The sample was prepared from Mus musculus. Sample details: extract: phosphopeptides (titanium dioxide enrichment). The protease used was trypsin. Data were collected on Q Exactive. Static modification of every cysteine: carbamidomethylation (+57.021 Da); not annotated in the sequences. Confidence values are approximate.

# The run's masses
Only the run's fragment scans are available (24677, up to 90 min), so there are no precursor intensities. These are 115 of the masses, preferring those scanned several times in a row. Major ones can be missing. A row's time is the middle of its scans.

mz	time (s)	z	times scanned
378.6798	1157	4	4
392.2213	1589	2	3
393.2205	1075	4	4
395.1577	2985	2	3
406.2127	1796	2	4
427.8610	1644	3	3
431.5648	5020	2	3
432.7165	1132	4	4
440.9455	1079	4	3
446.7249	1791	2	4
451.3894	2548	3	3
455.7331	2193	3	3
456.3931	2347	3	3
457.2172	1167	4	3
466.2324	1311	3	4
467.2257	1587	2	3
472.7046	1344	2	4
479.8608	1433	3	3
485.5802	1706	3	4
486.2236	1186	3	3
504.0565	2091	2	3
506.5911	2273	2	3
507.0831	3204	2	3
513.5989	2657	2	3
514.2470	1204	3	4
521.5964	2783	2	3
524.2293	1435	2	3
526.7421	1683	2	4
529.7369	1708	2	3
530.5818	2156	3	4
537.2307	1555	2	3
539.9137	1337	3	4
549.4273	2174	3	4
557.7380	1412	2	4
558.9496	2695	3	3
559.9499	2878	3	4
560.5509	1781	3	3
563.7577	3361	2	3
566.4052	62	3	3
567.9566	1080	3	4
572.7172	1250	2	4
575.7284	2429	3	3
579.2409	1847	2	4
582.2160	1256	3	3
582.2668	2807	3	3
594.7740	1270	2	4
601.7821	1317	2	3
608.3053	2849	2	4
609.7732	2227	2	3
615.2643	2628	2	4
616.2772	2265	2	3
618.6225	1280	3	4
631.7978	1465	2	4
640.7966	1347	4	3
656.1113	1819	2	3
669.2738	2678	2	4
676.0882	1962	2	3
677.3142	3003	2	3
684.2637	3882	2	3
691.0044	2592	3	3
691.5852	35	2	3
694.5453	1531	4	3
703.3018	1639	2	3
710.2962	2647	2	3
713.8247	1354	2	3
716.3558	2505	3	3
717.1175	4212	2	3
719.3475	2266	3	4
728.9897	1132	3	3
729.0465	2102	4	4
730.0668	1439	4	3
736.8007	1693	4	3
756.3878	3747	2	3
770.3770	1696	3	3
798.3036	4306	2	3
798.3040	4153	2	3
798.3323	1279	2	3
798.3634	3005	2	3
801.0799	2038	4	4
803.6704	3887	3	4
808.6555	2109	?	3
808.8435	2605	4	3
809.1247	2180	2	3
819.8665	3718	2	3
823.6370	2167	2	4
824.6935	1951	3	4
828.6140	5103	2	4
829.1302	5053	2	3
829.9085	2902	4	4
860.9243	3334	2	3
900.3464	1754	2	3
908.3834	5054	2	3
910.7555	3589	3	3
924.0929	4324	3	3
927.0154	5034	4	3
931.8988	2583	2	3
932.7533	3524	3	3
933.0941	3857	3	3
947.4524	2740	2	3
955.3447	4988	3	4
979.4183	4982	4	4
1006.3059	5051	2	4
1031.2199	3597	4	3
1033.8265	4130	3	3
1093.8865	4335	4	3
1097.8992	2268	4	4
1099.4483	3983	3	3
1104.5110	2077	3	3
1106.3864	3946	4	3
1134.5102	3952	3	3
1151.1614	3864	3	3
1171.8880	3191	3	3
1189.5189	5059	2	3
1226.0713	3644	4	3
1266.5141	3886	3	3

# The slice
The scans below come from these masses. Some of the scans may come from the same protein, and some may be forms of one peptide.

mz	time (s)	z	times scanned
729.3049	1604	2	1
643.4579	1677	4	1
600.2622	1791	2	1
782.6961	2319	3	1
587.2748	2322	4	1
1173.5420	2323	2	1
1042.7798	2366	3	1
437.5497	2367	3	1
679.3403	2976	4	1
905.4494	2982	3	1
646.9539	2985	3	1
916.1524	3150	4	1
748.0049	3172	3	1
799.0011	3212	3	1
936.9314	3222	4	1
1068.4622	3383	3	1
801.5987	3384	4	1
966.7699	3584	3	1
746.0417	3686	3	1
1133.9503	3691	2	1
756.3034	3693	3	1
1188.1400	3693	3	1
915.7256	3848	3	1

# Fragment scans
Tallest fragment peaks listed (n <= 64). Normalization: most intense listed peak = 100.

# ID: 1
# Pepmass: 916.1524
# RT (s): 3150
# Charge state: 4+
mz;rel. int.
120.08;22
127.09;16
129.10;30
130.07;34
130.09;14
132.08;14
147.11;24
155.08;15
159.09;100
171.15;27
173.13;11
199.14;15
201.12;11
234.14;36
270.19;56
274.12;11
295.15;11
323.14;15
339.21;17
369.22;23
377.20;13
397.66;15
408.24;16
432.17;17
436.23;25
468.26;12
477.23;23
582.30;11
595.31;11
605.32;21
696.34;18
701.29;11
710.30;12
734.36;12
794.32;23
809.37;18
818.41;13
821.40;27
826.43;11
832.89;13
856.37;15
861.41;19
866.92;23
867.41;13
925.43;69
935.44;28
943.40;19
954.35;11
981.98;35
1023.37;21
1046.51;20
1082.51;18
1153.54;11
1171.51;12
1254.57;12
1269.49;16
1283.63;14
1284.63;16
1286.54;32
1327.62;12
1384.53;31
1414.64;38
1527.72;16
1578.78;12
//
What it could be:
  RLS(+79.97)ENNCSLDDWEIGAGHLSSSAFNSEKNESK	99%
Protein: LIM domain and actin-binding protein 1 (Lima1, Q9ERG0)
Assigned peaks:
m/z 147.11: y1
m/z 234.14: y2
m/z 477.23: y4
m/z 605.32: y5
m/z 734.36: y6
m/z 821.40: y7
m/z 935.44: y8
m/z 1082.51: y9
m/z 1153.54: y10
m/z 1327.62: y12
m/z 1414.64: y13
m/z 1527.72: y14
m/z 832.89: y15(2+)
m/z 861.41: y16(2+)
m/z 925.43: y18(2+)
m/z 981.98: y19(2+)
m/z 1046.51: y20(2+)
m/z 1254.57: y23(2+)
m/z 270.19: b2
m/z 794.32: b6
m/z 397.66: b6(2+)
m/z 954.35: b7
m/z 1269.49: b10
m/z 1384.53: b11
m/z 129.10: y1-H2O
m/z 130.09: y1-NH3
m/z 127.09: b2-NH3(2+)
m/z 339.21: b3-H3PO4
m/z 468.26: b4-H3PO4
m/z 582.30: b5-H3PO4
m/z 696.34: b6-H3PO4
m/z 856.37: b7-H3PO4
m/z 943.40: b8-H3PO4
m/z 1023.37: b8-H2O
m/z 1171.51: b10-H3PO4
m/z 1286.54: b11-H3PO4
m/z 173.13: internal-SL-CO
m/z 201.12: internal-SL
m/z 323.14: internal-GAGH
m/z 120.08: imm. F
m/z 159.09: imm. W

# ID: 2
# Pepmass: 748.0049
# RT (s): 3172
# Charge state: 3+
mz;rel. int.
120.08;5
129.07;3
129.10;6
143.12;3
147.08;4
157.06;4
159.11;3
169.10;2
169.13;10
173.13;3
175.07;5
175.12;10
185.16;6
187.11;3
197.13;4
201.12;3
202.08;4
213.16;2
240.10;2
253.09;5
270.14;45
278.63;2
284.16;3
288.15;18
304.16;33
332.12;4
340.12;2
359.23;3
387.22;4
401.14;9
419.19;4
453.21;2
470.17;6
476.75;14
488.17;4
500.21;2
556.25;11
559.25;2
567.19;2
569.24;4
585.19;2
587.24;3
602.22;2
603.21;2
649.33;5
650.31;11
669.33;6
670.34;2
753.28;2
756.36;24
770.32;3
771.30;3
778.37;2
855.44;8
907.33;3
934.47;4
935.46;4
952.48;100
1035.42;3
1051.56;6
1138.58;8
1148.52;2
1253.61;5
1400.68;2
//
What it could be:
  SSIVSNS(+79.97)SFDSVPVSLHDER	45%
  SSIVS(+79.97)NSSFDSVPVSLHDER	25%
  SSIVSNSS(+79.97)FDSVPVSLHDER	25%
The fragments leave the site open.
Protein: Rap guanine nucleotide exchange factor 2 (Rapgef2, Q8CHG7)
Assigned peaks (first sequence):
m/z 175.12: y1
m/z 304.16: y2
m/z 419.19: y3
m/z 556.25: y4
m/z 278.63: y4(2+)
m/z 669.33: y5
m/z 756.36: y6
m/z 855.44: y7
m/z 952.48: y8
m/z 476.75: y8(2+)
m/z 1051.56: y9
m/z 1138.58: y10
m/z 1253.61: y11
m/z 1400.68: y12
m/z 175.07: b2
m/z 288.15: b3
m/z 387.22: b4
m/z 934.47: y8-H2O
m/z 935.46: y8-NH3
m/z 157.06: b2-H2O
m/z 270.14: b3-H2O
m/z 147.08: a2
m/z 359.23: a4
m/z 159.11: internal-VS-CO
m/z 169.10: internal-VS-H2O
m/z 169.13: internal-VP-CO
m/z 173.13: internal-SI-CO
m/z 185.16: internal-IV-CO
m/z 187.11: internal-VS
m/z 197.13: internal-VP
m/z 201.12: internal-SI
m/z 202.08: internal-SN
m/z 213.16: internal-IV
m/z 253.09: internal-HD
m/z 284.16: internal-SVP
m/z 453.21: internal-SLHD
m/z 649.33: internal-PVSLHD
m/z 120.08: imm. F

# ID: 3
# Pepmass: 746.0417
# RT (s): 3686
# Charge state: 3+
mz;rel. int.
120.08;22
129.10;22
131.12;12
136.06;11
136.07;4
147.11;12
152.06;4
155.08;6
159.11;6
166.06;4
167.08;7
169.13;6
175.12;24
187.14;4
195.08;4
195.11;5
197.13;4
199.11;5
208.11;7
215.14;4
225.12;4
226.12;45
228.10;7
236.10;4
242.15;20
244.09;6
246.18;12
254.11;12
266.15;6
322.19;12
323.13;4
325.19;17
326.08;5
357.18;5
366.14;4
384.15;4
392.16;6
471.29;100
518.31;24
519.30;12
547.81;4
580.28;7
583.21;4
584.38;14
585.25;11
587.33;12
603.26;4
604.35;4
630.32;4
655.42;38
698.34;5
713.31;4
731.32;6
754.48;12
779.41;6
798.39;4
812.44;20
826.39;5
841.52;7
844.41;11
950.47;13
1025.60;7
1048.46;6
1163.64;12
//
What it could be:
  IQDTGDTILSS(+79.97)PSSVALPQVK	85%
  IQDTGDTILS(+79.97)SPSSVALPQVK	10%
The fragments leave the site open.
Protein: Glucocorticoid receptor (Nr3c1, P06537)
Assigned peaks (first sequence):
m/z 147.11: y1
m/z 246.18: y2
m/z 471.29: y4
m/z 584.38: y5
m/z 655.42: y6
m/z 754.48: y7
m/z 841.52: y8
m/z 1025.60: y10
m/z 242.15: b2
m/z 357.18: b3
m/z 731.32: b7
m/z 844.41: b8
m/z 129.10: y1-H2O
m/z 547.81: y11-H3PO4(2+)
m/z 812.44: y16-H3PO4(2+)
m/z 225.12: b2-NH3
m/z 713.31: b7-H2O
m/z 826.39: b8-H2O
m/z 325.19: internal-PQV

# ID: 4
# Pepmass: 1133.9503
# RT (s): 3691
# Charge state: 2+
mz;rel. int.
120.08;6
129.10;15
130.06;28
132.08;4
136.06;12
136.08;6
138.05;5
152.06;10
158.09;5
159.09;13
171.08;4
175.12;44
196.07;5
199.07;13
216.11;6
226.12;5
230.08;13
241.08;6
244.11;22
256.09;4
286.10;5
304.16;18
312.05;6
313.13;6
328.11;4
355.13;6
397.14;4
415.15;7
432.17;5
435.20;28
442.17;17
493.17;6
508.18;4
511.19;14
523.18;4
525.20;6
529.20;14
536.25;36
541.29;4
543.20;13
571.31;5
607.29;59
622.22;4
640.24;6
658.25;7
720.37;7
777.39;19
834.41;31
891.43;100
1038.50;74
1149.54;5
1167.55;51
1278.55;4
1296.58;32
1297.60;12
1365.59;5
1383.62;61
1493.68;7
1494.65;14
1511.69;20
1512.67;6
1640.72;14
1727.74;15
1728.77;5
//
What it could be:
  GWS(+79.97)ESEQSEEFGGGIATMER	95%
Protein: LIM domain and actin-binding protein 1 (Lima1, Q9ERG0)
Assigned peaks:
m/z 175.12: y1
m/z 304.16: y2
m/z 435.20: y3
m/z 536.25: y4
m/z 607.29: y5
m/z 720.37: y6
m/z 777.39: y7
m/z 834.41: y8
m/z 891.43: y9
m/z 1038.50: y10
m/z 1167.55: y11
m/z 1296.58: y12
m/z 1383.62: y13
m/z 1511.69: y14
m/z 1640.72: y15
m/z 244.11: b2
m/z 158.09: y1-NH3
m/z 1149.54: y11-H2O
m/z 1493.68: y14-H2O
m/z 1494.65: y14-NH3
m/z 313.13: b3-H3PO4
m/z 442.17: b4-H3PO4
m/z 529.20: b5-H3PO4
m/z 658.25: b6-H3PO4
m/z 216.11: a2
m/z 432.17: internal-SEQS
m/z 120.08: imm. F
m/z 159.09: imm. W

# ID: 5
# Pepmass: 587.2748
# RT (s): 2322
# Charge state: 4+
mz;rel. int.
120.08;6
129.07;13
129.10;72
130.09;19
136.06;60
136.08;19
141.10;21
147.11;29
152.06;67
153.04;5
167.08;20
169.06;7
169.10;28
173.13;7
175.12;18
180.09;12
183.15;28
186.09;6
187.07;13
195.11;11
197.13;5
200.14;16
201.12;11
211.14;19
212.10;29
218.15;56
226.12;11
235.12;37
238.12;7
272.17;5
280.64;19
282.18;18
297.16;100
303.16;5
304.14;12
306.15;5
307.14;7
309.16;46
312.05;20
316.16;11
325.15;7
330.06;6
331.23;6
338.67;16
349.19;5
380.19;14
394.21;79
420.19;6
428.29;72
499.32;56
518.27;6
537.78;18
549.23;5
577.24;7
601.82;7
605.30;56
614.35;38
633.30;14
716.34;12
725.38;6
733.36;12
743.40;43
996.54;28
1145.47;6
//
What it could be:
  PAQPPNAGESPHS(+79.97)PGVEDAPIAK	65%
  PAQPPNAGES(+79.97)PHSPGVEDAPIAK	30%
The fragments leave the site open.
Protein: LIM domain and actin-binding protein 1 (Lima1, Q9ERG0)
Assigned peaks (first sequence):
m/z 147.11: y1
m/z 218.15: y2
m/z 331.23: y3
m/z 428.29: y4
m/z 499.32: y5
m/z 614.35: y6
m/z 743.40: y7
m/z 996.54: y10
m/z 169.10: b2
m/z 297.16: b3
m/z 394.21: b4
m/z 605.30: b6
m/z 733.36: b8
m/z 129.10: y1-H2O
m/z 130.09: y1-NH3
m/z 200.14: y2-H2O
m/z 201.12: y2-NH3
m/z 725.38: y7-H2O
m/z 601.82: y12-H3PO4(2+)
m/z 716.34: b8-NH3
m/z 141.10: a2
m/z 129.07: internal-AG
m/z 169.06: internal-GE-H2O
m/z 183.15: internal-PI-CO
m/z 186.09: internal-NA
m/z 187.07: internal-GE
m/z 195.11: internal-PP
m/z 211.14: internal-PI
m/z 212.10: internal-PN
m/z 226.12: internal-QP
m/z 235.12: internal-PH
m/z 282.18: internal-API
m/z 309.16: internal-PPN
m/z 380.19: internal-PPNA

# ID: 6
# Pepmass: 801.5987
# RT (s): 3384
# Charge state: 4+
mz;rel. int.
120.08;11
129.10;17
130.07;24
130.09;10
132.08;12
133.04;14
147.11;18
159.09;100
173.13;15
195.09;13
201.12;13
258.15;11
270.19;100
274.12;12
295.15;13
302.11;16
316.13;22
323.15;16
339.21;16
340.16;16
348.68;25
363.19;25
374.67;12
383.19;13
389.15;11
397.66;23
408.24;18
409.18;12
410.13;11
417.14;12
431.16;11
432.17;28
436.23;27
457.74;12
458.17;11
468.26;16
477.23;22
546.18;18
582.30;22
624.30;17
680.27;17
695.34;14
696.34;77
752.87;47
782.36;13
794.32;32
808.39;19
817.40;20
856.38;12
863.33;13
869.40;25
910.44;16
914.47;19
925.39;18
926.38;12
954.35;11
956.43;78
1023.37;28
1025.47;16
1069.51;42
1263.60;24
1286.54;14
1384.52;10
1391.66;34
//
Against scan 1, the neutral mass is about 458.21 Da lighter. The peaks in common include scan 1's b2, b6, b6(2+), b7, b11 and y1. Shifted by that mass: scan 1's y7 to 363.19 (y3 here), y8 to 477.23 (y4 here), y9 to 624.30 (y5 here), y10 to 695.34 (y6 here), y12 to 869.40 (y8 here).
What it could be:
  RLS(+79.97)ENNCSLDDWEIGAGHLSSSAFNSEK	99%
Protein: LIM domain and actin-binding protein 1 (Lima1, Q9ERG0)
Assigned peaks:
m/z 147.11: y1
m/z 363.19: y3
m/z 477.23: y4
m/z 624.30: y5
m/z 695.34: y6
m/z 782.36: y7
m/z 869.40: y8
m/z 956.43: y9
m/z 1069.51: y10
m/z 1263.60: y12
m/z 1391.66: y14
m/z 696.34: y14(2+)
m/z 752.87: y15(2+)
m/z 817.40: y16(2+)
m/z 910.44: y17(2+)
m/z 1025.47: y19(2+)
m/z 270.19: b2
m/z 680.27: b5
m/z 794.32: b6
m/z 397.66: b6(2+)
m/z 954.35: b7
m/z 1384.52: b11
m/z 129.10: y1-H2O
m/z 130.09: y1-NH3
m/z 258.15: y2-H2O
m/z 808.39: y16-H2O(2+)
m/z 339.21: b3-H3PO4
m/z 468.26: b4-H3PO4
m/z 582.30: b5-H3PO4
m/z 348.68: b6-H3PO4(2+)
m/z 389.15: b6-NH3(2+)
m/z 856.38: b7-H3PO4
m/z 1023.37: b8-H2O
m/z 1286.54: b11-H3PO4
m/z 926.38: b15-H2O(2+)
m/z 173.13: internal-SL-CO
m/z 195.09: internal-GH
m/z 201.12: internal-SL
m/z 274.12: internal-DW-CO
m/z 302.11: internal-DW
m/z 323.15: internal-GAGH
m/z 410.13: internal-LS(+79.97)E
m/z 417.14: internal-DDW
m/z 431.16: internal-DWE
m/z 546.18: internal-DDWE
m/z 120.08: imm. F
m/z 133.04: imm. C(cam)
m/z 159.09: imm. W

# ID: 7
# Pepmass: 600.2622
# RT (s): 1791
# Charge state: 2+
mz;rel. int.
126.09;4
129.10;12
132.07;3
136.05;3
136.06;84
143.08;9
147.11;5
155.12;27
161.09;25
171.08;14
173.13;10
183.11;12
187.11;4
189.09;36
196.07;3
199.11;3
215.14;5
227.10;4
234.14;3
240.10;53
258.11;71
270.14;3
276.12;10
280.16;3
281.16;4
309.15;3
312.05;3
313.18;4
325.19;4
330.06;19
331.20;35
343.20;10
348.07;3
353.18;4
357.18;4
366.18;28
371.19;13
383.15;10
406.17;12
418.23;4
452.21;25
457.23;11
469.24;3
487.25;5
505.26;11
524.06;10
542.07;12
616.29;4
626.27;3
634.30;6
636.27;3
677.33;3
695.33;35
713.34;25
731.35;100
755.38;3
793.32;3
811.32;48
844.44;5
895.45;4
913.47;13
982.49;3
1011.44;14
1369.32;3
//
What it could be:
  TSS(+79.97)LPESSPSK	70%
  TSSLPES(+79.97)SPSK	20%
The fragments leave the site open.
Protein: LIM domain and actin-binding protein 1 (Lima1, Q9ERG0)
Assigned peaks (first sequence):
m/z 147.11: y1
m/z 234.14: y2
m/z 331.20: y3
m/z 418.23: y4
m/z 505.26: y5
m/z 634.30: y6
m/z 731.35: y7
m/z 366.18: y7(2+)
m/z 844.44: y8
m/z 1011.44: y9
m/z 189.09: b2
m/z 129.10: y1-H2O
m/z 313.18: y3-H2O
m/z 487.25: y5-H2O
m/z 616.29: y6-H2O
m/z 713.34: y7-H2O
m/z 357.18: y7-H2O(2+)
m/z 913.47: y9-H3PO4
m/z 457.23: y9-H3PO4(2+)
m/z 171.08: b2-H2O
m/z 258.11: b3-H3PO4
m/z 371.19: b4-H3PO4
m/z 161.09: a2
m/z 199.11: internal-PE-CO
m/z 227.10: internal-PE

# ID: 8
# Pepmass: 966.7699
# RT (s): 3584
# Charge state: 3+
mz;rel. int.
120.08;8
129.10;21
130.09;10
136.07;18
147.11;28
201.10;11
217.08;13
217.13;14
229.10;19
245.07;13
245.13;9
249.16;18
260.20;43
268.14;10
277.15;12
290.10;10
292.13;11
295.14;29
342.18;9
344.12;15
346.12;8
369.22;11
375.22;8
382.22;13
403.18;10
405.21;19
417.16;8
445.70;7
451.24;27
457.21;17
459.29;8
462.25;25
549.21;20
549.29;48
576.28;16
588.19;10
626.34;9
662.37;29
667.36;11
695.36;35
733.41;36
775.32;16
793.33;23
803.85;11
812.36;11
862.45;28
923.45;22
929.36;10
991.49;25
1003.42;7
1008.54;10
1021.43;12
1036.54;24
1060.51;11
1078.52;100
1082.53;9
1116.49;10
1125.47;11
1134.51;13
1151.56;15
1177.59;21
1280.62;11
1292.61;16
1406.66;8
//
What it could be:
  S(+79.97)PQRPFPMIDENNDVSEEALSSDIK	99%
Protein: Isoform 2 of DNA repair protein SWI5 homolog (Swi5, Q8K3D3-2) (or a close relative)
Assigned peaks:
m/z 147.11: y1
m/z 260.20: y2
m/z 375.22: y3
m/z 462.25: y4
m/z 549.29: y5
m/z 662.37: y6
m/z 733.41: y7
m/z 862.45: y8
m/z 991.49: y9
m/z 1078.52: y10
m/z 1177.59: y11
m/z 1292.61: y12
m/z 1406.66: y13
m/z 549.21: b4
m/z 793.33: b6
m/z 445.70: b7(2+)
m/z 1021.43: b8
m/z 1134.51: b9
m/z 803.85: b13(2+)
m/z 129.10: y1-H2O
m/z 130.09: y1-NH3
m/z 1060.51: y10-H2O
m/z 295.14: b3-H3PO4
m/z 451.24: b4-H3PO4
m/z 695.36: b6-H3PO4
m/z 775.32: b6-H2O
m/z 923.45: b8-H3PO4
m/z 1003.42: b8-H2O
m/z 1036.54: b9-H3PO4
m/z 1116.49: b9-H2O
m/z 1151.56: b10-H3PO4
m/z 576.28: b10-H3PO4(2+)
m/z 1280.62: b11-H3PO4
m/z 812.36: b14-H3PO4(2+)
m/z 217.08: internal-SE
m/z 217.13: internal-PF-CO
m/z 245.07: internal-DE
m/z 245.13: internal-PF
m/z 290.10: internal-SSD
m/z 342.18: internal-PFP
m/z 344.12: internal-NND
m/z 346.12: internal-SEE
m/z 382.22: internal-PQR
m/z 403.18: internal-LSSD
m/z 417.16: internal-SEEA
m/z 457.21: internal-PMID
m/z 626.34: internal-PQRPF
m/z 120.08: imm. F

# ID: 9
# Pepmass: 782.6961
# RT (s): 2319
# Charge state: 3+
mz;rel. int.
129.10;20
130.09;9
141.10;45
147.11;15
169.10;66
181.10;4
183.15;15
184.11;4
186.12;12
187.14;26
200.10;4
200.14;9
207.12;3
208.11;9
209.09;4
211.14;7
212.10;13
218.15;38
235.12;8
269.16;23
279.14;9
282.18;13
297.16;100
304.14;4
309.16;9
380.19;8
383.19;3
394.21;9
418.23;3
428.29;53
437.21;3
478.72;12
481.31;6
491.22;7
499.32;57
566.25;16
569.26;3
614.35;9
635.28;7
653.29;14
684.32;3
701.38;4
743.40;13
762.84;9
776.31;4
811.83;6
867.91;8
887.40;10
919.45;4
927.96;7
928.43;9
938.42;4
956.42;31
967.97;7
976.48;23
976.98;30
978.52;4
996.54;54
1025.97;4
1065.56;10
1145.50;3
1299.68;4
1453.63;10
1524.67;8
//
What it could be:
  PAQPPNAGESPHS(+79.97)PGVEDAPIAK	90%
  PAQPPNAGES(+79.97)PHSPGVEDAPIAK	10%
The fragments leave the site open.
Protein: LIM domain and actin-binding protein 1 (Lima1, Q9ERG0)
Assigned peaks (first sequence):
m/z 147.11: y1
m/z 218.15: y2
m/z 428.29: y4
m/z 499.32: y5
m/z 614.35: y6
m/z 743.40: y7
m/z 996.54: y10
m/z 169.10: b2
m/z 297.16: b3
m/z 394.21: b4
m/z 129.10: y1-H2O
m/z 130.09: y1-NH3
m/z 200.14: y2-H2O
m/z 978.52: y10-H2O
m/z 1065.56: y11-H3PO4
m/z 927.96: y19-H3PO4(2+)
m/z 976.48: y20-H3PO4(2+)
m/z 279.14: b3-H2O
m/z 141.10: a2
m/z 269.16: a3
m/z 183.15: internal-PI-CO
m/z 184.11: internal-PN-CO
m/z 200.10: internal-AQ
m/z 207.12: internal-PH-CO
m/z 211.14: internal-PI
m/z 212.10: internal-PN
m/z 235.12: internal-PH
m/z 282.18: internal-API
m/z 309.16: internal-PPN
m/z 380.19: internal-PPNA
m/z 383.19: internal-PGVE
m/z 437.21: internal-QPPN
m/z 566.25: internal-PPNAGE
m/z 569.26: internal-PGVEDA

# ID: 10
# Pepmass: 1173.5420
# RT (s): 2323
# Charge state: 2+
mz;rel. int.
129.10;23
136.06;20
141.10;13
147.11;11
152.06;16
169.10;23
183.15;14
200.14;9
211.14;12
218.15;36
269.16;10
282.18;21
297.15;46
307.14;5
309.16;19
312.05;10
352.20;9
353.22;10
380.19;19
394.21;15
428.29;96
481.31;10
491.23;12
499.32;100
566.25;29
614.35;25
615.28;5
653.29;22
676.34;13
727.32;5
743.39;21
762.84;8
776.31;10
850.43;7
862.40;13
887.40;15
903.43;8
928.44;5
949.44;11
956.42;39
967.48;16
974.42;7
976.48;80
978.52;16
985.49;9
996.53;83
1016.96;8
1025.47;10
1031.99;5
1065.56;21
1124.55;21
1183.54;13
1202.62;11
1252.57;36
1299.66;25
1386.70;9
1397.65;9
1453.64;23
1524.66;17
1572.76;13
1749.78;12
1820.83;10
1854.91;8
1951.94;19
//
The same neutral mass as scan 9, at another charge and at about the same time. Shared peaks include that scan's b4, y1, y2, y4, y5, y6, y7 and y10.
What it could be:
  PAQPPNAGESPHS(+79.97)PGVEDAPIAK	99%
Protein: LIM domain and actin-binding protein 1 (Lima1, Q9ERG0)
Assigned peaks:
m/z 147.11: y1
m/z 218.15: y2
m/z 428.29: y4
m/z 499.32: y5
m/z 614.35: y6
m/z 743.39: y7
m/z 996.53: y10
m/z 1397.65: y13
m/z 1025.47: y20(2+)
m/z 169.10: b2
m/z 297.15: b3
m/z 394.21: b4
m/z 676.34: b7
m/z 862.40: b9
m/z 949.44: b10
m/z 1183.54: b12
m/z 129.10: y1-H2O
m/z 200.14: y2-H2O
m/z 978.52: y10-H2O
m/z 1065.56: y11-H3PO4
m/z 1202.62: y12-H3PO4
m/z 1299.66: y13-H3PO4
m/z 1386.70: y14-H3PO4
m/z 1572.76: y16-H3PO4
m/z 1854.91: y19-H3PO4
m/z 1951.94: y20-H3PO4
m/z 976.48: y20-H3PO4(2+)
m/z 1016.96: y20-NH3(2+)
m/z 1252.57: b13-H3PO4
m/z 1749.78: b18-H3PO4
m/z 1820.83: b19-H3PO4
m/z 141.10: a2
m/z 269.16: a3
m/z 1124.55: p-H3PO4(2+)
m/z 183.15: internal-PI-CO
m/z 211.14: internal-PI
m/z 282.18: internal-API
m/z 309.16: internal-PPN
m/z 353.22: internal-APIA
m/z 380.19: internal-PPNA
m/z 566.25: internal-PPNAGE

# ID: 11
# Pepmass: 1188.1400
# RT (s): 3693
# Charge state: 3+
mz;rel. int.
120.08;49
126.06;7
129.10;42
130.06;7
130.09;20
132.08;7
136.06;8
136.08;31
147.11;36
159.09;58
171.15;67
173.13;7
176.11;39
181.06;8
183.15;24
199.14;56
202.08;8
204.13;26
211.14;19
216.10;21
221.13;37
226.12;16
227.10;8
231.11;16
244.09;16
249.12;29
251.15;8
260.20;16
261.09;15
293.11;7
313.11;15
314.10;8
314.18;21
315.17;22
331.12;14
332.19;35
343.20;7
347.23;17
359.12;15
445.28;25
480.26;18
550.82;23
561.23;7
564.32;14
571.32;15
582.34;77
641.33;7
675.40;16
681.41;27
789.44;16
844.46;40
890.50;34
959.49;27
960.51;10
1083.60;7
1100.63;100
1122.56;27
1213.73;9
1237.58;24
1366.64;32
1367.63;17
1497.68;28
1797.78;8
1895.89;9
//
What it could be:
  FTSQDS(+79.97)PDGQYENSEGGWMEDYDYVHLQGK	55%
  FTSQDSPDGQYENS(+79.97)EGGWMEDYDYVHLQGK	25%
  FTS(+79.97)QDSPDGQYENSEGGWMEDYDYVHLQGK	10%
The fragments leave the site open.
Protein: Breast cancer anti-estrogen resistance protein 1 (Bcar1, Q61140)
Assigned peaks (first sequence):
m/z 147.11: y1
m/z 204.13: y2
m/z 332.19: y3
m/z 445.28: y4
m/z 582.34: y5
m/z 681.41: y6
m/z 844.46: y7
m/z 959.49: y8
m/z 480.26: y8(2+)
m/z 1122.56: y9
m/z 1237.58: y10
m/z 1366.64: y11
m/z 1497.68: y12
m/z 1797.78: y15
m/z 249.12: b2
m/z 129.10: y1-H2O
m/z 130.09: y1-NH3
m/z 314.18: y3-H2O
m/z 315.17: y3-NH3
m/z 231.11: b2-H2O
m/z 561.23: b5-H2O
m/z 221.13: a2
m/z 202.08: internal-NS
m/z 216.10: internal-SQ
m/z 244.09: internal-QD
m/z 251.15: internal-HL
m/z 261.09: internal-ME
m/z 293.11: internal-YE
m/z 313.11: internal-SQD-H2O
m/z 331.12: internal-SQD
m/z 120.08: imm. F
m/z 136.08: imm. Y
m/z 159.09: imm. W

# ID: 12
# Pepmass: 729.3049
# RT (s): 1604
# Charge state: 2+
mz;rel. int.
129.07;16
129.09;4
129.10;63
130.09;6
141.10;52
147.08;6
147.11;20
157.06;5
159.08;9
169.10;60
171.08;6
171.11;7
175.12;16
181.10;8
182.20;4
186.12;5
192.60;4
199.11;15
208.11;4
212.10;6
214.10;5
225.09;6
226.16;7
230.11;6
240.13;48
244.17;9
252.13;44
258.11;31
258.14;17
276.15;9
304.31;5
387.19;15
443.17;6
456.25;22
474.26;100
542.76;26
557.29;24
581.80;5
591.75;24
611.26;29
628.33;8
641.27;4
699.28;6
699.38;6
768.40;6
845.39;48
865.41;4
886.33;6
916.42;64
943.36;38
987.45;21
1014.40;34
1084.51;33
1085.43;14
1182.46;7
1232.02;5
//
What it could be:
  SSTPAAGCAT(+79.97)PTEK	99%
Protein: Glucocorticoid receptor (Nr3c1, P06537)
Assigned peaks:
m/z 147.11: y1
m/z 276.15: y2
m/z 474.26: y4
m/z 886.33: y7
m/z 943.36: y8
m/z 1014.40: y9
m/z 1085.43: y10
m/z 591.75: y11(2+)
m/z 1182.46: b12
m/z 129.10: y1-H2O
m/z 130.09: y1-NH3
m/z 258.14: y2-H2O
m/z 456.25: y4-H2O
m/z 557.29: y5-H3PO4
m/z 628.33: y6-H3PO4
m/z 845.39: y8-H3PO4
m/z 916.42: y9-H3PO4
m/z 987.45: y10-H3PO4
m/z 1084.51: y11-H3PO4
m/z 542.76: y11-H3PO4(2+)
m/z 157.06: b2-H2O
m/z 258.11: b3-H2O
m/z 147.08: a2
m/z 129.07: internal-AG
m/z 141.10: internal-PA-CO
m/z 169.10: internal-PA
m/z 171.11: internal-TP-CO
m/z 181.10: internal-TP-H2O
m/z 199.11: internal-TP
m/z 240.13: internal-PAA

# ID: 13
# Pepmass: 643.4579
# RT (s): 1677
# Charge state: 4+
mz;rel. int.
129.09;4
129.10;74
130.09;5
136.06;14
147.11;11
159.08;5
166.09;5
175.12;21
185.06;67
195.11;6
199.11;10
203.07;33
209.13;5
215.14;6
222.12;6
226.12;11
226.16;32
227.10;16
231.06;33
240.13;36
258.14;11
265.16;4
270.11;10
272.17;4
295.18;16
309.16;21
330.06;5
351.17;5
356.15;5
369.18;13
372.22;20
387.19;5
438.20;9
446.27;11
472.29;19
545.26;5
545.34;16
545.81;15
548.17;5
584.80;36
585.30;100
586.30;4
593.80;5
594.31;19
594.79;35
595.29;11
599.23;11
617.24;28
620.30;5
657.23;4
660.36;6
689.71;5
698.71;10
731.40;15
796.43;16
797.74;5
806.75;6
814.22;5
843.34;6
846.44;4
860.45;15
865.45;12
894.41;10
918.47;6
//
What it could be: unknown

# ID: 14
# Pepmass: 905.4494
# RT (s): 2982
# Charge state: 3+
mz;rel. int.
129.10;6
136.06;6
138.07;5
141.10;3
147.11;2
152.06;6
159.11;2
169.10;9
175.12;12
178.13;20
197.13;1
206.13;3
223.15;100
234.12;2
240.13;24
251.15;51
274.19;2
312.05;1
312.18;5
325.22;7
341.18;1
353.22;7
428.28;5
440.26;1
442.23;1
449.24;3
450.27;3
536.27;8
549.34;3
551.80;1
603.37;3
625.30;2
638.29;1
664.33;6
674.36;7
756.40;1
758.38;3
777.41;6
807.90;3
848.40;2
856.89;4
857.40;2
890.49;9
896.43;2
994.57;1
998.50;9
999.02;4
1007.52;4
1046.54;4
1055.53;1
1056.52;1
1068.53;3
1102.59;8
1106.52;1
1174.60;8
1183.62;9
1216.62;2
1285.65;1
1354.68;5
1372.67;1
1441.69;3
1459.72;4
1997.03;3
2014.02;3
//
What it could be:
  HIPAALPVSGTLSSS(+79.97)NPDLLQSHHR	60%
  HIPAALPVSGTLSS(+79.97)SNPDLLQSHHR	25%
  HIPAALPVSGTLS(+79.97)SSNPDLLQSHHR	10%
The fragments leave the site open.
Protein: Rap guanine nucleotide exchange factor 2 (Rapgef2, Q8CHG7)
Assigned peaks (first sequence):
m/z 175.12: y1
m/z 312.18: y2
m/z 449.24: y3
m/z 536.27: y4
m/z 664.33: y5
m/z 777.41: y6
m/z 890.49: y7
m/z 1102.59: y9
m/z 551.80: y9(2+)
m/z 1216.62: y10
m/z 251.15: b2
m/z 603.37: b6
m/z 1285.65: y11-H3PO4
m/z 1372.67: y12-H3PO4
m/z 1459.72: y13-H3PO4
m/z 2014.02: y19-H3PO4
m/z 1007.52: y19-H3PO4(2+)
m/z 1183.62: y23-H3PO4(2+)
m/z 223.15: a2
m/z 141.10: internal-PA-CO
m/z 169.10: internal-PA
m/z 197.13: internal-PV
m/z 240.13: internal-PAA
m/z 341.18: internal-PVSG
m/z 353.22: internal-IPAA
m/z 442.23: internal-PVSGT
m/z 450.27: internal-PAALP
m/z 549.34: internal-PAALPV

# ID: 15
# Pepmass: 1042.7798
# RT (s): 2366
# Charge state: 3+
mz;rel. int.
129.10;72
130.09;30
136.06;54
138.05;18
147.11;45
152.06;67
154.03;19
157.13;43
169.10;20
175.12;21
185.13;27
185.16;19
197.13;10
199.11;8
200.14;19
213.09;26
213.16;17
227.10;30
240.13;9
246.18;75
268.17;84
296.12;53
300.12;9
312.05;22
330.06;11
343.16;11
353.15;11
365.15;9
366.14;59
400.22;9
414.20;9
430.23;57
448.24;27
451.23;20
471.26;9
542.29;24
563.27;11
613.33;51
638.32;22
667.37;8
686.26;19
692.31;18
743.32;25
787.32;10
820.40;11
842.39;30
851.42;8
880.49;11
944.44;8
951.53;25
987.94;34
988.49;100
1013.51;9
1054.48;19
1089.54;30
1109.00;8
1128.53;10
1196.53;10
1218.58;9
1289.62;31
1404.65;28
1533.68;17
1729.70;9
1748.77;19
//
What it could be:
  ALT(+79.97)PDSASSGANPESQEDAETPAKEDSDVK	75%
  ALTPDS(+79.97)ASSGANPESQEDAETPAKEDSDVK	10%
  ALTPDSAS(+79.97)SGANPESQEDAETPAKEDSDVK	5%
  ALTPDSASS(+79.97)GANPESQEDAETPAKEDSDVK	5%
The fragments leave the site open.
Protein: Pleckstrin homology domain-containing family O member 2 (Plekho2, Q8K124)
Assigned peaks (first sequence):
m/z 147.11: y1
m/z 246.18: y2
m/z 448.24: y4
m/z 563.27: y5
m/z 692.31: y6
m/z 820.40: y7
m/z 988.49: y9
m/z 1089.54: y10
m/z 1218.58: y11
m/z 1289.62: y12
m/z 1404.65: y13
m/z 1533.68: y14
m/z 1748.77: y16
m/z 987.94: y18(2+)
m/z 1109.00: y21(2+)
m/z 185.13: b2
m/z 366.14: b3
m/z 129.10: y1-H2O
m/z 130.09: y1-NH3
m/z 430.23: y4-H2O
m/z 268.17: b3-H3PO4
m/z 638.32: b7-H3PO4
m/z 1054.48: b12-H3PO4
m/z 157.13: a2
m/z 169.10: internal-PA
m/z 199.11: internal-TP
m/z 200.14: internal-AK
m/z 213.09: internal-PD
m/z 227.10: internal-PE
m/z 300.12: internal-PDS
m/z 686.26: internal-PESQED

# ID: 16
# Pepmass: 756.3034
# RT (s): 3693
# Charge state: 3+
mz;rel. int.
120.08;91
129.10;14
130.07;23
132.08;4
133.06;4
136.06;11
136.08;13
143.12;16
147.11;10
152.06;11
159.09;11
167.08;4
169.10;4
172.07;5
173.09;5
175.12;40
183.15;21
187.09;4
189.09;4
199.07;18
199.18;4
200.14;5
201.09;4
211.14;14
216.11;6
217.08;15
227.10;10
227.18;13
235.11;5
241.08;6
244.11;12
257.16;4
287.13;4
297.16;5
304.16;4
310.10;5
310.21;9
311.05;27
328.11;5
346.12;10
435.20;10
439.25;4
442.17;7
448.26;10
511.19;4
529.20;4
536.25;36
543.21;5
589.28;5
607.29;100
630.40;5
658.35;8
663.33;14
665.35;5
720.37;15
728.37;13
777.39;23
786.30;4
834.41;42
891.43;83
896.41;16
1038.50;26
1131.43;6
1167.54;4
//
What it could be:
  GWSES(+79.97)EQSEEFGGGIATMER	40%
  GWS(+79.97)ESEQSEEFGGGIATMER	40%
  GWSESEQS(+79.97)EEFGGGIATMER	15%
The fragments leave the site open.
Protein: LIM domain and actin-binding protein 1 (Lima1, Q9ERG0)
Assigned peaks (first sequence):
m/z 175.12: y1
m/z 304.16: y2
m/z 435.20: y3
m/z 536.25: y4
m/z 607.29: y5
m/z 720.37: y6
m/z 777.39: y7
m/z 834.41: y8
m/z 891.43: y9
m/z 1038.50: y10
m/z 1167.54: y11
m/z 244.11: b2
m/z 287.13: y2-NH3
m/z 589.28: y5-H2O
m/z 529.20: b5-H3PO4
m/z 786.30: b7-H3PO4
m/z 1131.43: b10-H3PO4
m/z 216.11: a2
m/z 172.07: internal-GGG
m/z 173.09: internal-AT
m/z 189.09: internal-SE-CO
m/z 199.07: internal-SE-H2O
m/z 217.08: internal-SE
m/z 328.11: internal-SEE-H2O
m/z 346.12: internal-SEE
m/z 120.08: imm. F
m/z 159.09: imm. W

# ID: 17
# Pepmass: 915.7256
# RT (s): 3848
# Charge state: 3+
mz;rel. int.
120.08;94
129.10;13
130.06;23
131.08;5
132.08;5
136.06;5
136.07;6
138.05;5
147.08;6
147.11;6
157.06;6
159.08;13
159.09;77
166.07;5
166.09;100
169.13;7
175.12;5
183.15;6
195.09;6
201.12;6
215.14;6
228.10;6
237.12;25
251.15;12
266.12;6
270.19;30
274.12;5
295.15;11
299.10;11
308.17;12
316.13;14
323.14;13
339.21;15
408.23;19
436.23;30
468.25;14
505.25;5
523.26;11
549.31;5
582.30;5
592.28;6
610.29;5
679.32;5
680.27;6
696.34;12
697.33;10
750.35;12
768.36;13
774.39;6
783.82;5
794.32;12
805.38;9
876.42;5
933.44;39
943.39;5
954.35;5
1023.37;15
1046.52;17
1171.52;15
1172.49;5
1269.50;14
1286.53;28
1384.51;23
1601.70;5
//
Relative to scan 6, the neutral mass is about 458.21 Da lighter. Shared peaks include that scan's b2, b5, b6, b7 and b11. Moved by the same mass: scan 6's y5 to 166.09 (y1 here), y6 to 237.12 (y2 here), y12 to 805.38 (y8 here), y14 to 933.44 (y10 here).
What it could be:
  RLS(+79.97)ENNCSLDDWEIGAGHLSSSAF	99%
Protein: LIM domain and actin-binding protein 1 (Lima1, Q9ERG0)
Assigned peaks:
m/z 166.09: y1
m/z 237.12: y2
m/z 805.38: y8
m/z 876.42: y9
m/z 933.44: y10
m/z 1046.52: y11
m/z 270.19: b2
m/z 680.27: b5
m/z 794.32: b6
m/z 954.35: b7
m/z 1269.50: b10
m/z 1384.51: b11
m/z 339.21: b3-H3PO4
m/z 468.25: b4-H3PO4
m/z 582.30: b5-H3PO4
m/z 696.34: b6-H3PO4
m/z 943.39: b8-H3PO4
m/z 1023.37: b8-H2O
m/z 1171.52: b10-H3PO4
m/z 1286.53: b11-H3PO4
m/z 131.08: internal-SA-CO
m/z 159.08: internal-SA
m/z 195.09: internal-GH
m/z 201.12: internal-SL
m/z 251.15: internal-HL
m/z 266.12: internal-AGH
m/z 308.17: internal-GHL
m/z 316.13: internal-WE
m/z 323.14: internal-GAGH
m/z 120.08: imm. F
m/z 159.09: imm. W

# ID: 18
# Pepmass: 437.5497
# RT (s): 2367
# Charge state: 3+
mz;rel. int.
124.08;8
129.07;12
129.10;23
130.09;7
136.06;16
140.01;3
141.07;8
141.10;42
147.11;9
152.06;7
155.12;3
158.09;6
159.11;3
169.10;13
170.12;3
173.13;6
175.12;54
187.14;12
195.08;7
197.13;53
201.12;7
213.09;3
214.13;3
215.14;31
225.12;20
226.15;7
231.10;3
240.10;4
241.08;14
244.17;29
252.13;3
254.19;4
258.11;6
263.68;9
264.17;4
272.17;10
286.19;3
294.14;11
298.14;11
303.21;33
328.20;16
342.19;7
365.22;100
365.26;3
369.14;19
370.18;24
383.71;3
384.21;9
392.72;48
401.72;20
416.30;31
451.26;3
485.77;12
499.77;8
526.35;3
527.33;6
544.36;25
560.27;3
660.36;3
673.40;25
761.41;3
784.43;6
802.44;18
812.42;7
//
What it could be:
  ELS(+79.97)VEEQIKR	99%
Protein: LIM domain and actin-binding protein 1 (Lima1, Q9ERG0)
Assigned peaks:
m/z 175.12: y1
m/z 303.21: y2
m/z 416.30: y3
m/z 544.36: y4
m/z 673.40: y5
m/z 802.44: y6
m/z 401.72: y6(2+)
m/z 451.26: y7(2+)
m/z 158.09: y1-NH3
m/z 286.19: y2-NH3
m/z 526.35: y4-H2O
m/z 527.33: y4-NH3
m/z 264.17: y4-NH3(2+)
m/z 328.20: y5-H2O(2+)
m/z 784.43: y6-H2O
m/z 392.72: y6-H2O(2+)
m/z 485.77: y8-H3PO4(2+)
m/z 225.12: b2-H2O
m/z 215.14: a2

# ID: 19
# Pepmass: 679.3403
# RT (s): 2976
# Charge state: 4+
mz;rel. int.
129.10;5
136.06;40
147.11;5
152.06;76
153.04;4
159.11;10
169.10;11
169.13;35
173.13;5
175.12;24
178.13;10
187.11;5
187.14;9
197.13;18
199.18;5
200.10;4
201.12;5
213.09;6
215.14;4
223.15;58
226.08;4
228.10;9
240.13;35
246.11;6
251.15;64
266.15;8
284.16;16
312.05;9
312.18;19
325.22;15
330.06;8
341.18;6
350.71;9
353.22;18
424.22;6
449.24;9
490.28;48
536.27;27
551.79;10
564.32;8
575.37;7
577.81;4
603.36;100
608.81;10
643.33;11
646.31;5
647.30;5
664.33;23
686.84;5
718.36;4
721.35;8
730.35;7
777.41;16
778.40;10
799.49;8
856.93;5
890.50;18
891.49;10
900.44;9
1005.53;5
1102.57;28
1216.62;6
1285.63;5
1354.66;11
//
What it could be:
  HIPAALPVSGTLSSS(+79.97)NPDLLQSHHR	90%
  HIPAALPVSGTLSS(+79.97)SNPDLLQSHHR	10%
The fragments leave the site open.
Protein: Rap guanine nucleotide exchange factor 2 (Rapgef2, Q8CHG7)
Assigned peaks (first sequence):
m/z 175.12: y1
m/z 312.18: y2
m/z 449.24: y3
m/z 536.27: y4
m/z 664.33: y5
m/z 777.41: y6
m/z 890.50: y7
m/z 1005.53: y8
m/z 1102.57: y9
m/z 551.79: y9(2+)
m/z 1216.62: y10
m/z 608.81: y10(2+)
m/z 251.15: b2
m/z 490.28: b5
m/z 603.36: b6
m/z 350.71: b7(2+)
m/z 799.49: b8
m/z 646.31: y5-H2O
m/z 647.30: y5-NH3
m/z 1285.63: y11-H3PO4
m/z 643.33: y11-H3PO4(2+)
m/z 686.84: y12-H3PO4(2+)
m/z 730.35: y13-H3PO4(2+)
m/z 223.15: a2
m/z 575.37: a6
m/z 159.11: internal-VS-CO
m/z 169.10: internal-PA
m/z 169.13: internal-PV-CO
m/z 173.13: internal-LS-CO
m/z 187.11: internal-VS
m/z 187.14: internal-TL-CO
m/z 197.13: internal-PV
m/z 201.12: internal-LS
m/z 213.09: internal-PD
m/z 215.14: internal-TL
m/z 228.10: internal-SGT-H2O
m/z 240.13: internal-PAA
m/z 246.11: internal-SGT
m/z 266.15: internal-PVS-H2O
m/z 284.16: internal-PVS
m/z 341.18: internal-PVSG
m/z 353.22: internal-IPAA

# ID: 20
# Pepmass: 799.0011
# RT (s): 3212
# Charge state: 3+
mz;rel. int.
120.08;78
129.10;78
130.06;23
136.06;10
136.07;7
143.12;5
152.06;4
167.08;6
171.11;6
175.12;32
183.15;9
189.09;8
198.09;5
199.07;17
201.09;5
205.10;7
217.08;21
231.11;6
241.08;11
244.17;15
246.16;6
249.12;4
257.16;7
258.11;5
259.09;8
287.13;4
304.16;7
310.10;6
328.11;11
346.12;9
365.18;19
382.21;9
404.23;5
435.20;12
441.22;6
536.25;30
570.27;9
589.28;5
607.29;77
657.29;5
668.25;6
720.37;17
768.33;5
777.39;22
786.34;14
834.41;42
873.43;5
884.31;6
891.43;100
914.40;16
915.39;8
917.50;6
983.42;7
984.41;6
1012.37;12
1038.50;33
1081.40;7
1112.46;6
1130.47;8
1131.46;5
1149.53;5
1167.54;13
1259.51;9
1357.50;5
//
Relative to scan 4, this peptide measures about 128.10 Da heavier. Shared peaks include that scan's y4, y5, y6, y7, y8, y9, y10 and y11.
What it could be:
  KGWS(+79.97)ESEQSEEFGGGIATMER	85%
  KGWSES(+79.97)EQSEEFGGGIATMER	15%
The fragments leave the site open.
Protein: LIM domain and actin-binding protein 1 (Lima1, Q9ERG0)
Assigned peaks (first sequence):
m/z 175.12: y1
m/z 304.16: y2
m/z 435.20: y3
m/z 536.25: y4
m/z 607.29: y5
m/z 720.37: y6
m/z 777.39: y7
m/z 834.41: y8
m/z 891.43: y9
m/z 1038.50: y10
m/z 1167.54: y11
m/z 668.25: b5
m/z 884.31: b7
m/z 1012.37: b8
m/z 1357.50: b11
m/z 287.13: y2-NH3
m/z 589.28: y5-H2O
m/z 873.43: y9-H2O
m/z 1149.53: y11-H2O
m/z 441.22: b4-H3PO4
m/z 570.27: b5-H3PO4
m/z 657.29: b6-H3PO4
m/z 786.34: b7-H3PO4
m/z 914.40: b8-H3PO4
m/z 1081.40: b9-H2O
m/z 1130.47: b10-H3PO4
m/z 1259.51: b11-H3PO4
m/z 143.12: internal-GI-CO
m/z 171.11: internal-GI
m/z 189.09: internal-ES-CO
m/z 199.07: internal-ES-H2O
m/z 205.10: internal-FG
m/z 217.08: internal-ES
m/z 241.08: internal-EE-H2O
m/z 258.11: internal-EQ
m/z 259.09: internal-EE
m/z 328.11: internal-ESE-H2O
m/z 346.12: internal-ESE
m/z 120.08: imm. F

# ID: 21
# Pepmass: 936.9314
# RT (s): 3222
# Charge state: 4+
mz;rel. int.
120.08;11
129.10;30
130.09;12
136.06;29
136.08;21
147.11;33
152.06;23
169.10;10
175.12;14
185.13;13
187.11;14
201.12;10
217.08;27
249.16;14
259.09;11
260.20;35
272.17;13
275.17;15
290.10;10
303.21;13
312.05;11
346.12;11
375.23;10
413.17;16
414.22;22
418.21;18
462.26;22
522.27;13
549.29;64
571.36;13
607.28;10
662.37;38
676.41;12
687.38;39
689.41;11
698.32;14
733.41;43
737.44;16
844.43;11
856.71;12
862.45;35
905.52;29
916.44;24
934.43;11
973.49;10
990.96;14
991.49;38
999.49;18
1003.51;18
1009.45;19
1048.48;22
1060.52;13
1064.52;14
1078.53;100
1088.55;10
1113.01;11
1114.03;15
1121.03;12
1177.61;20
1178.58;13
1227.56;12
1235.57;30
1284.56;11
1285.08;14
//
Against scan 8, this peptide measures about 846.41 Da heavier. The peaks in common include scan 8's y4, y5, y6, y7, y8, y9, y10 and y11.
What it could be:
  LYHGGYRS(+79.97)PQRPFPMIDENNDVSEEALSSDIK	99%
Protein: Isoform 2 of DNA repair protein SWI5 homolog (Swi5, Q8K3D3-2) (or a close relative)
Assigned peaks:
m/z 147.11: y1
m/z 260.20: y2
m/z 375.23: y3
m/z 462.26: y4
m/z 549.29: y5
m/z 662.37: y6
m/z 733.41: y7
m/z 862.45: y8
m/z 991.49: y9
m/z 1078.53: y10
m/z 1177.61: y11
m/z 414.22: b3
m/z 698.32: b11(2+)
m/z 934.43: b15(2+)
m/z 990.96: b16(2+)
m/z 1048.48: b17(2+)
m/z 1113.01: b18(2+)
m/z 1284.56: b21(2+)
m/z 856.71: b21(3+)
m/z 129.10: y1-H2O
m/z 130.09: y1-NH3
m/z 844.43: y8-H2O
m/z 973.49: y9-H2O
m/z 1060.52: y10-H2O
m/z 916.44: b8-H3PO4
m/z 999.49: b17-H3PO4(2+)
m/z 1121.03: b19-H3PO4(2+)
m/z 1235.57: b21-H3PO4(2+)
m/z 249.16: a2
m/z 169.10: internal-VS-H2O
m/z 185.13: internal-AL
m/z 187.11: internal-VS
m/z 201.12: internal-LS
m/z 217.08: internal-SE
m/z 259.09: internal-EE
m/z 290.10: internal-SSD
m/z 346.12: internal-SEE
m/z 120.08: imm. F
m/z 136.08: imm. Y

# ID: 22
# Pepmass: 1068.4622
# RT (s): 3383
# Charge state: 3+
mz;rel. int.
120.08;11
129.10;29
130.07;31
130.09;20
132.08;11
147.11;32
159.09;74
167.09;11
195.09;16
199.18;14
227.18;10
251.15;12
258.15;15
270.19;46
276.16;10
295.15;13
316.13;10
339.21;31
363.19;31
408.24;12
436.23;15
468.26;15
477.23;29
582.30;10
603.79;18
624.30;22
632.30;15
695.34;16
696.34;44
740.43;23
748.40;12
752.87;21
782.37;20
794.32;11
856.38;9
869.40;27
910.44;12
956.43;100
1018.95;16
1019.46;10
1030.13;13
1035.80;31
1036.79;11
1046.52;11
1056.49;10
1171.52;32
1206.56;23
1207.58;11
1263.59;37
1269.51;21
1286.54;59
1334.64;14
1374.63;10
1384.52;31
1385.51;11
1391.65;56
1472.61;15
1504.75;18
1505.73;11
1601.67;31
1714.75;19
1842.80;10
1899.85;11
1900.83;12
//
Same neutral mass as scan 6, in a different charge state and at about the same time. Recurring here: scan 6's y7, y8, y9, y12, y14, y14(2+), y15(2+) and y17(2+).
What it could be:
  RLS(+79.97)ENNCSLDDWEIGAGHLSSSAFNSEK	99%
Protein: LIM domain and actin-binding protein 1 (Lima1, Q9ERG0)
Assigned peaks:
m/z 147.11: y1
m/z 276.16: y2
m/z 363.19: y3
m/z 477.23: y4
m/z 624.30: y5
m/z 695.34: y6
m/z 782.37: y7
m/z 869.40: y8
m/z 956.43: y9
m/z 1206.56: y11
m/z 603.79: y11(2+)
m/z 1263.59: y12
m/z 632.30: y12(2+)
m/z 1334.64: y13
m/z 1391.65: y14
m/z 696.34: y14(2+)
m/z 1504.75: y15
m/z 752.87: y15(2+)
m/z 910.44: y17(2+)
m/z 270.19: b2
m/z 794.32: b6
m/z 1269.51: b10
m/z 1384.52: b11
m/z 129.10: y1-H2O
m/z 130.09: y1-NH3
m/z 258.15: y2-H2O
m/z 1374.63: y14-NH3
m/z 339.21: b3-H3PO4
m/z 468.26: b4-H3PO4
m/z 582.30: b5-H3PO4
m/z 856.38: b7-H3PO4
m/z 1056.49: b9-H3PO4
m/z 1171.52: b10-H3PO4
m/z 1286.54: b11-H3PO4
m/z 1472.61: b12-H3PO4
m/z 1601.67: b13-H3PO4
m/z 1714.75: b14-H3PO4
m/z 1842.80: b16-H3PO4
m/z 1899.85: b17-H3PO4
m/z 1018.95: b18-H3PO4(2+)
m/z 1035.80: p-H3PO4(3+)
m/z 167.09: internal-GH-CO
m/z 195.09: internal-GH
m/z 251.15: internal-HL
m/z 316.13: internal-WE
m/z 120.08: imm. F
m/z 159.09: imm. W

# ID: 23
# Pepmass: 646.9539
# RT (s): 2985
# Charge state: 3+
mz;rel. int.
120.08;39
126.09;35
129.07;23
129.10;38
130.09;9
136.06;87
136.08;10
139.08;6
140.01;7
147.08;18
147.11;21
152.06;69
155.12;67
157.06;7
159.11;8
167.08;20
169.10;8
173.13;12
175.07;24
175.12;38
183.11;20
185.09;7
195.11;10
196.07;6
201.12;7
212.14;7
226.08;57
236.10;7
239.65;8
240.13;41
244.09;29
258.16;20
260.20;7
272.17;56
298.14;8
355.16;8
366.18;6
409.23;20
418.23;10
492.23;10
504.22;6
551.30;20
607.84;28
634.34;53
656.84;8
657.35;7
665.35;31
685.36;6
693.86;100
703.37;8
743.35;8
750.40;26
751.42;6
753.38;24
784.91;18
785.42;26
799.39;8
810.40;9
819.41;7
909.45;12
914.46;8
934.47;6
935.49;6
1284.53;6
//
What it could be:
  SSS(+79.97)LGDLLRES(+79.97)PQHPR	90%
Protein: Pleckstrin homology domain-containing family O member 2 (Plekho2, Q8K124)
Assigned peaks:
m/z 175.12: y1
m/z 272.17: y2
m/z 409.23: y3
m/z 634.34: y5
m/z 656.84: y10(2+)
m/z 799.39: y13(2+)
m/z 175.07: b2
m/z 703.37: y6-H3PO4
m/z 551.30: y9-H3PO4(2+)
m/z 607.84: y10-H3PO4(2+)
m/z 665.35: y11-H3PO4(2+)
m/z 693.86: y12-H3PO4(2+)
m/z 750.40: y13-H3PO4(2+)
m/z 157.06: b2-H2O
m/z 244.09: b3-H3PO4
m/z 147.08: a2

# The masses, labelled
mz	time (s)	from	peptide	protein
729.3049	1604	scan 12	SSTPAAGCAT(+79.97)PTEK	Nr3c1
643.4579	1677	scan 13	unassigned	-
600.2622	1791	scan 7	TSS(+79.97)LPESSPSK (site uncertain)	Lima1
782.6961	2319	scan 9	PAQPPNAGESPHS(+79.97)PGVEDAPIAK (site uncertain)	Lima1
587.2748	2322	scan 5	PAQPPNAGESPHS(+79.97)PGVEDAPIAK (site uncertain)	Lima1
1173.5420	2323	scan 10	PAQPPNAGESPHS(+79.97)PGVEDAPIAK	Lima1
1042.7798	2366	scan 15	ALT(+79.97)PDSASSGANPESQEDAETPAKEDSDVK (site uncertain)	Plekho2
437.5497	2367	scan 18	ELS(+79.97)VEEQIKR	Lima1
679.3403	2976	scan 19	HIPAALPVSGTLSSS(+79.97)NPDLLQSHHR (site uncertain)	Rapgef2
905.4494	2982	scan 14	HIPAALPVSGTLSSS(+79.97)NPDLLQSHHR (site uncertain)	Rapgef2
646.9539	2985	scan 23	SSS(+79.97)LGDLLRES(+79.97)PQHPR	Plekho2
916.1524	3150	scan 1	RLS(+79.97)ENNCSLDDWEIGAGHLSSSAFNSEKNESK	Lima1
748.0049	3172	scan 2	SSIVSNS(+79.97)SFDSVPVSLHDER (site uncertain)	Rapgef2
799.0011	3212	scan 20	KGWS(+79.97)ESEQSEEFGGGIATMER (site uncertain)	Lima1
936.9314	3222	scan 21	LYHGGYRS(+79.97)PQRPFPMIDENNDVSEEALSSDIK	Swi5 (or a close relative)
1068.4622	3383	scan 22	RLS(+79.97)ENNCSLDDWEIGAGHLSSSAFNSEK	Lima1
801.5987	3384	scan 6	RLS(+79.97)ENNCSLDDWEIGAGHLSSSAFNSEK	Lima1
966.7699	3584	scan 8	S(+79.97)PQRPFPMIDENNDVSEEALSSDIK	Swi5 (or a close relative)
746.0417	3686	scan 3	IQDTGDTILSS(+79.97)PSSVALPQVK (site uncertain)	Nr3c1
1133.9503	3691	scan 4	GWS(+79.97)ESEQSEEFGGGIATMER	Lima1
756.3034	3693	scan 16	GWSES(+79.97)EQSEEFGGGIATMER (site uncertain)	Lima1
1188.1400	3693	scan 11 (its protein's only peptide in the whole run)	FTSQDS(+79.97)PDGQYENSEGGWMEDYDYVHLQGK (site uncertain)	Bcar1 (rests on one peptide)
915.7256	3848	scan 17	RLS(+79.97)ENNCSLDDWEIGAGHLSSSAF	Lima1

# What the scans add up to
- Scans 1, 4, 5, 6, 7, 9, 10, 16, 17, 18, 20 and 22: 8 peptides of LIM domain and actin-binding protein 1 (Lima1, Q9ERG0). These scans cover residues 223-254, 365-375, 476-498, 612-632 and 733-742 of its 753 residues.
- Scans 2, 14 and 19: 2 peptides of Rap guanine nucleotide exchange factor 2 (Rapgef2, Q8CHG7). These scans cover residues 571-595 and 1151-1170 of its 1496 residues.
- Scans 3 and 12: 2 peptides of Glucocorticoid receptor (Nr3c1, P06537). These scans cover residues 159-172 and 274-294 of its 792 residues.
- Scans 8 and 21: 2 peptides of Isoform 2 of DNA repair protein SWI5 homolog (Swi5, Q8K3D3-2). These scans cover residues 19-50 of its 121 residues. Each could also come from a close relative.
- Scans 15 and 23: 2 peptides of Pleckstrin homology domain-containing family O member 2 (Plekho2, Q8K124). These scans cover residues 231-260 and 393-408 of its 495 residues.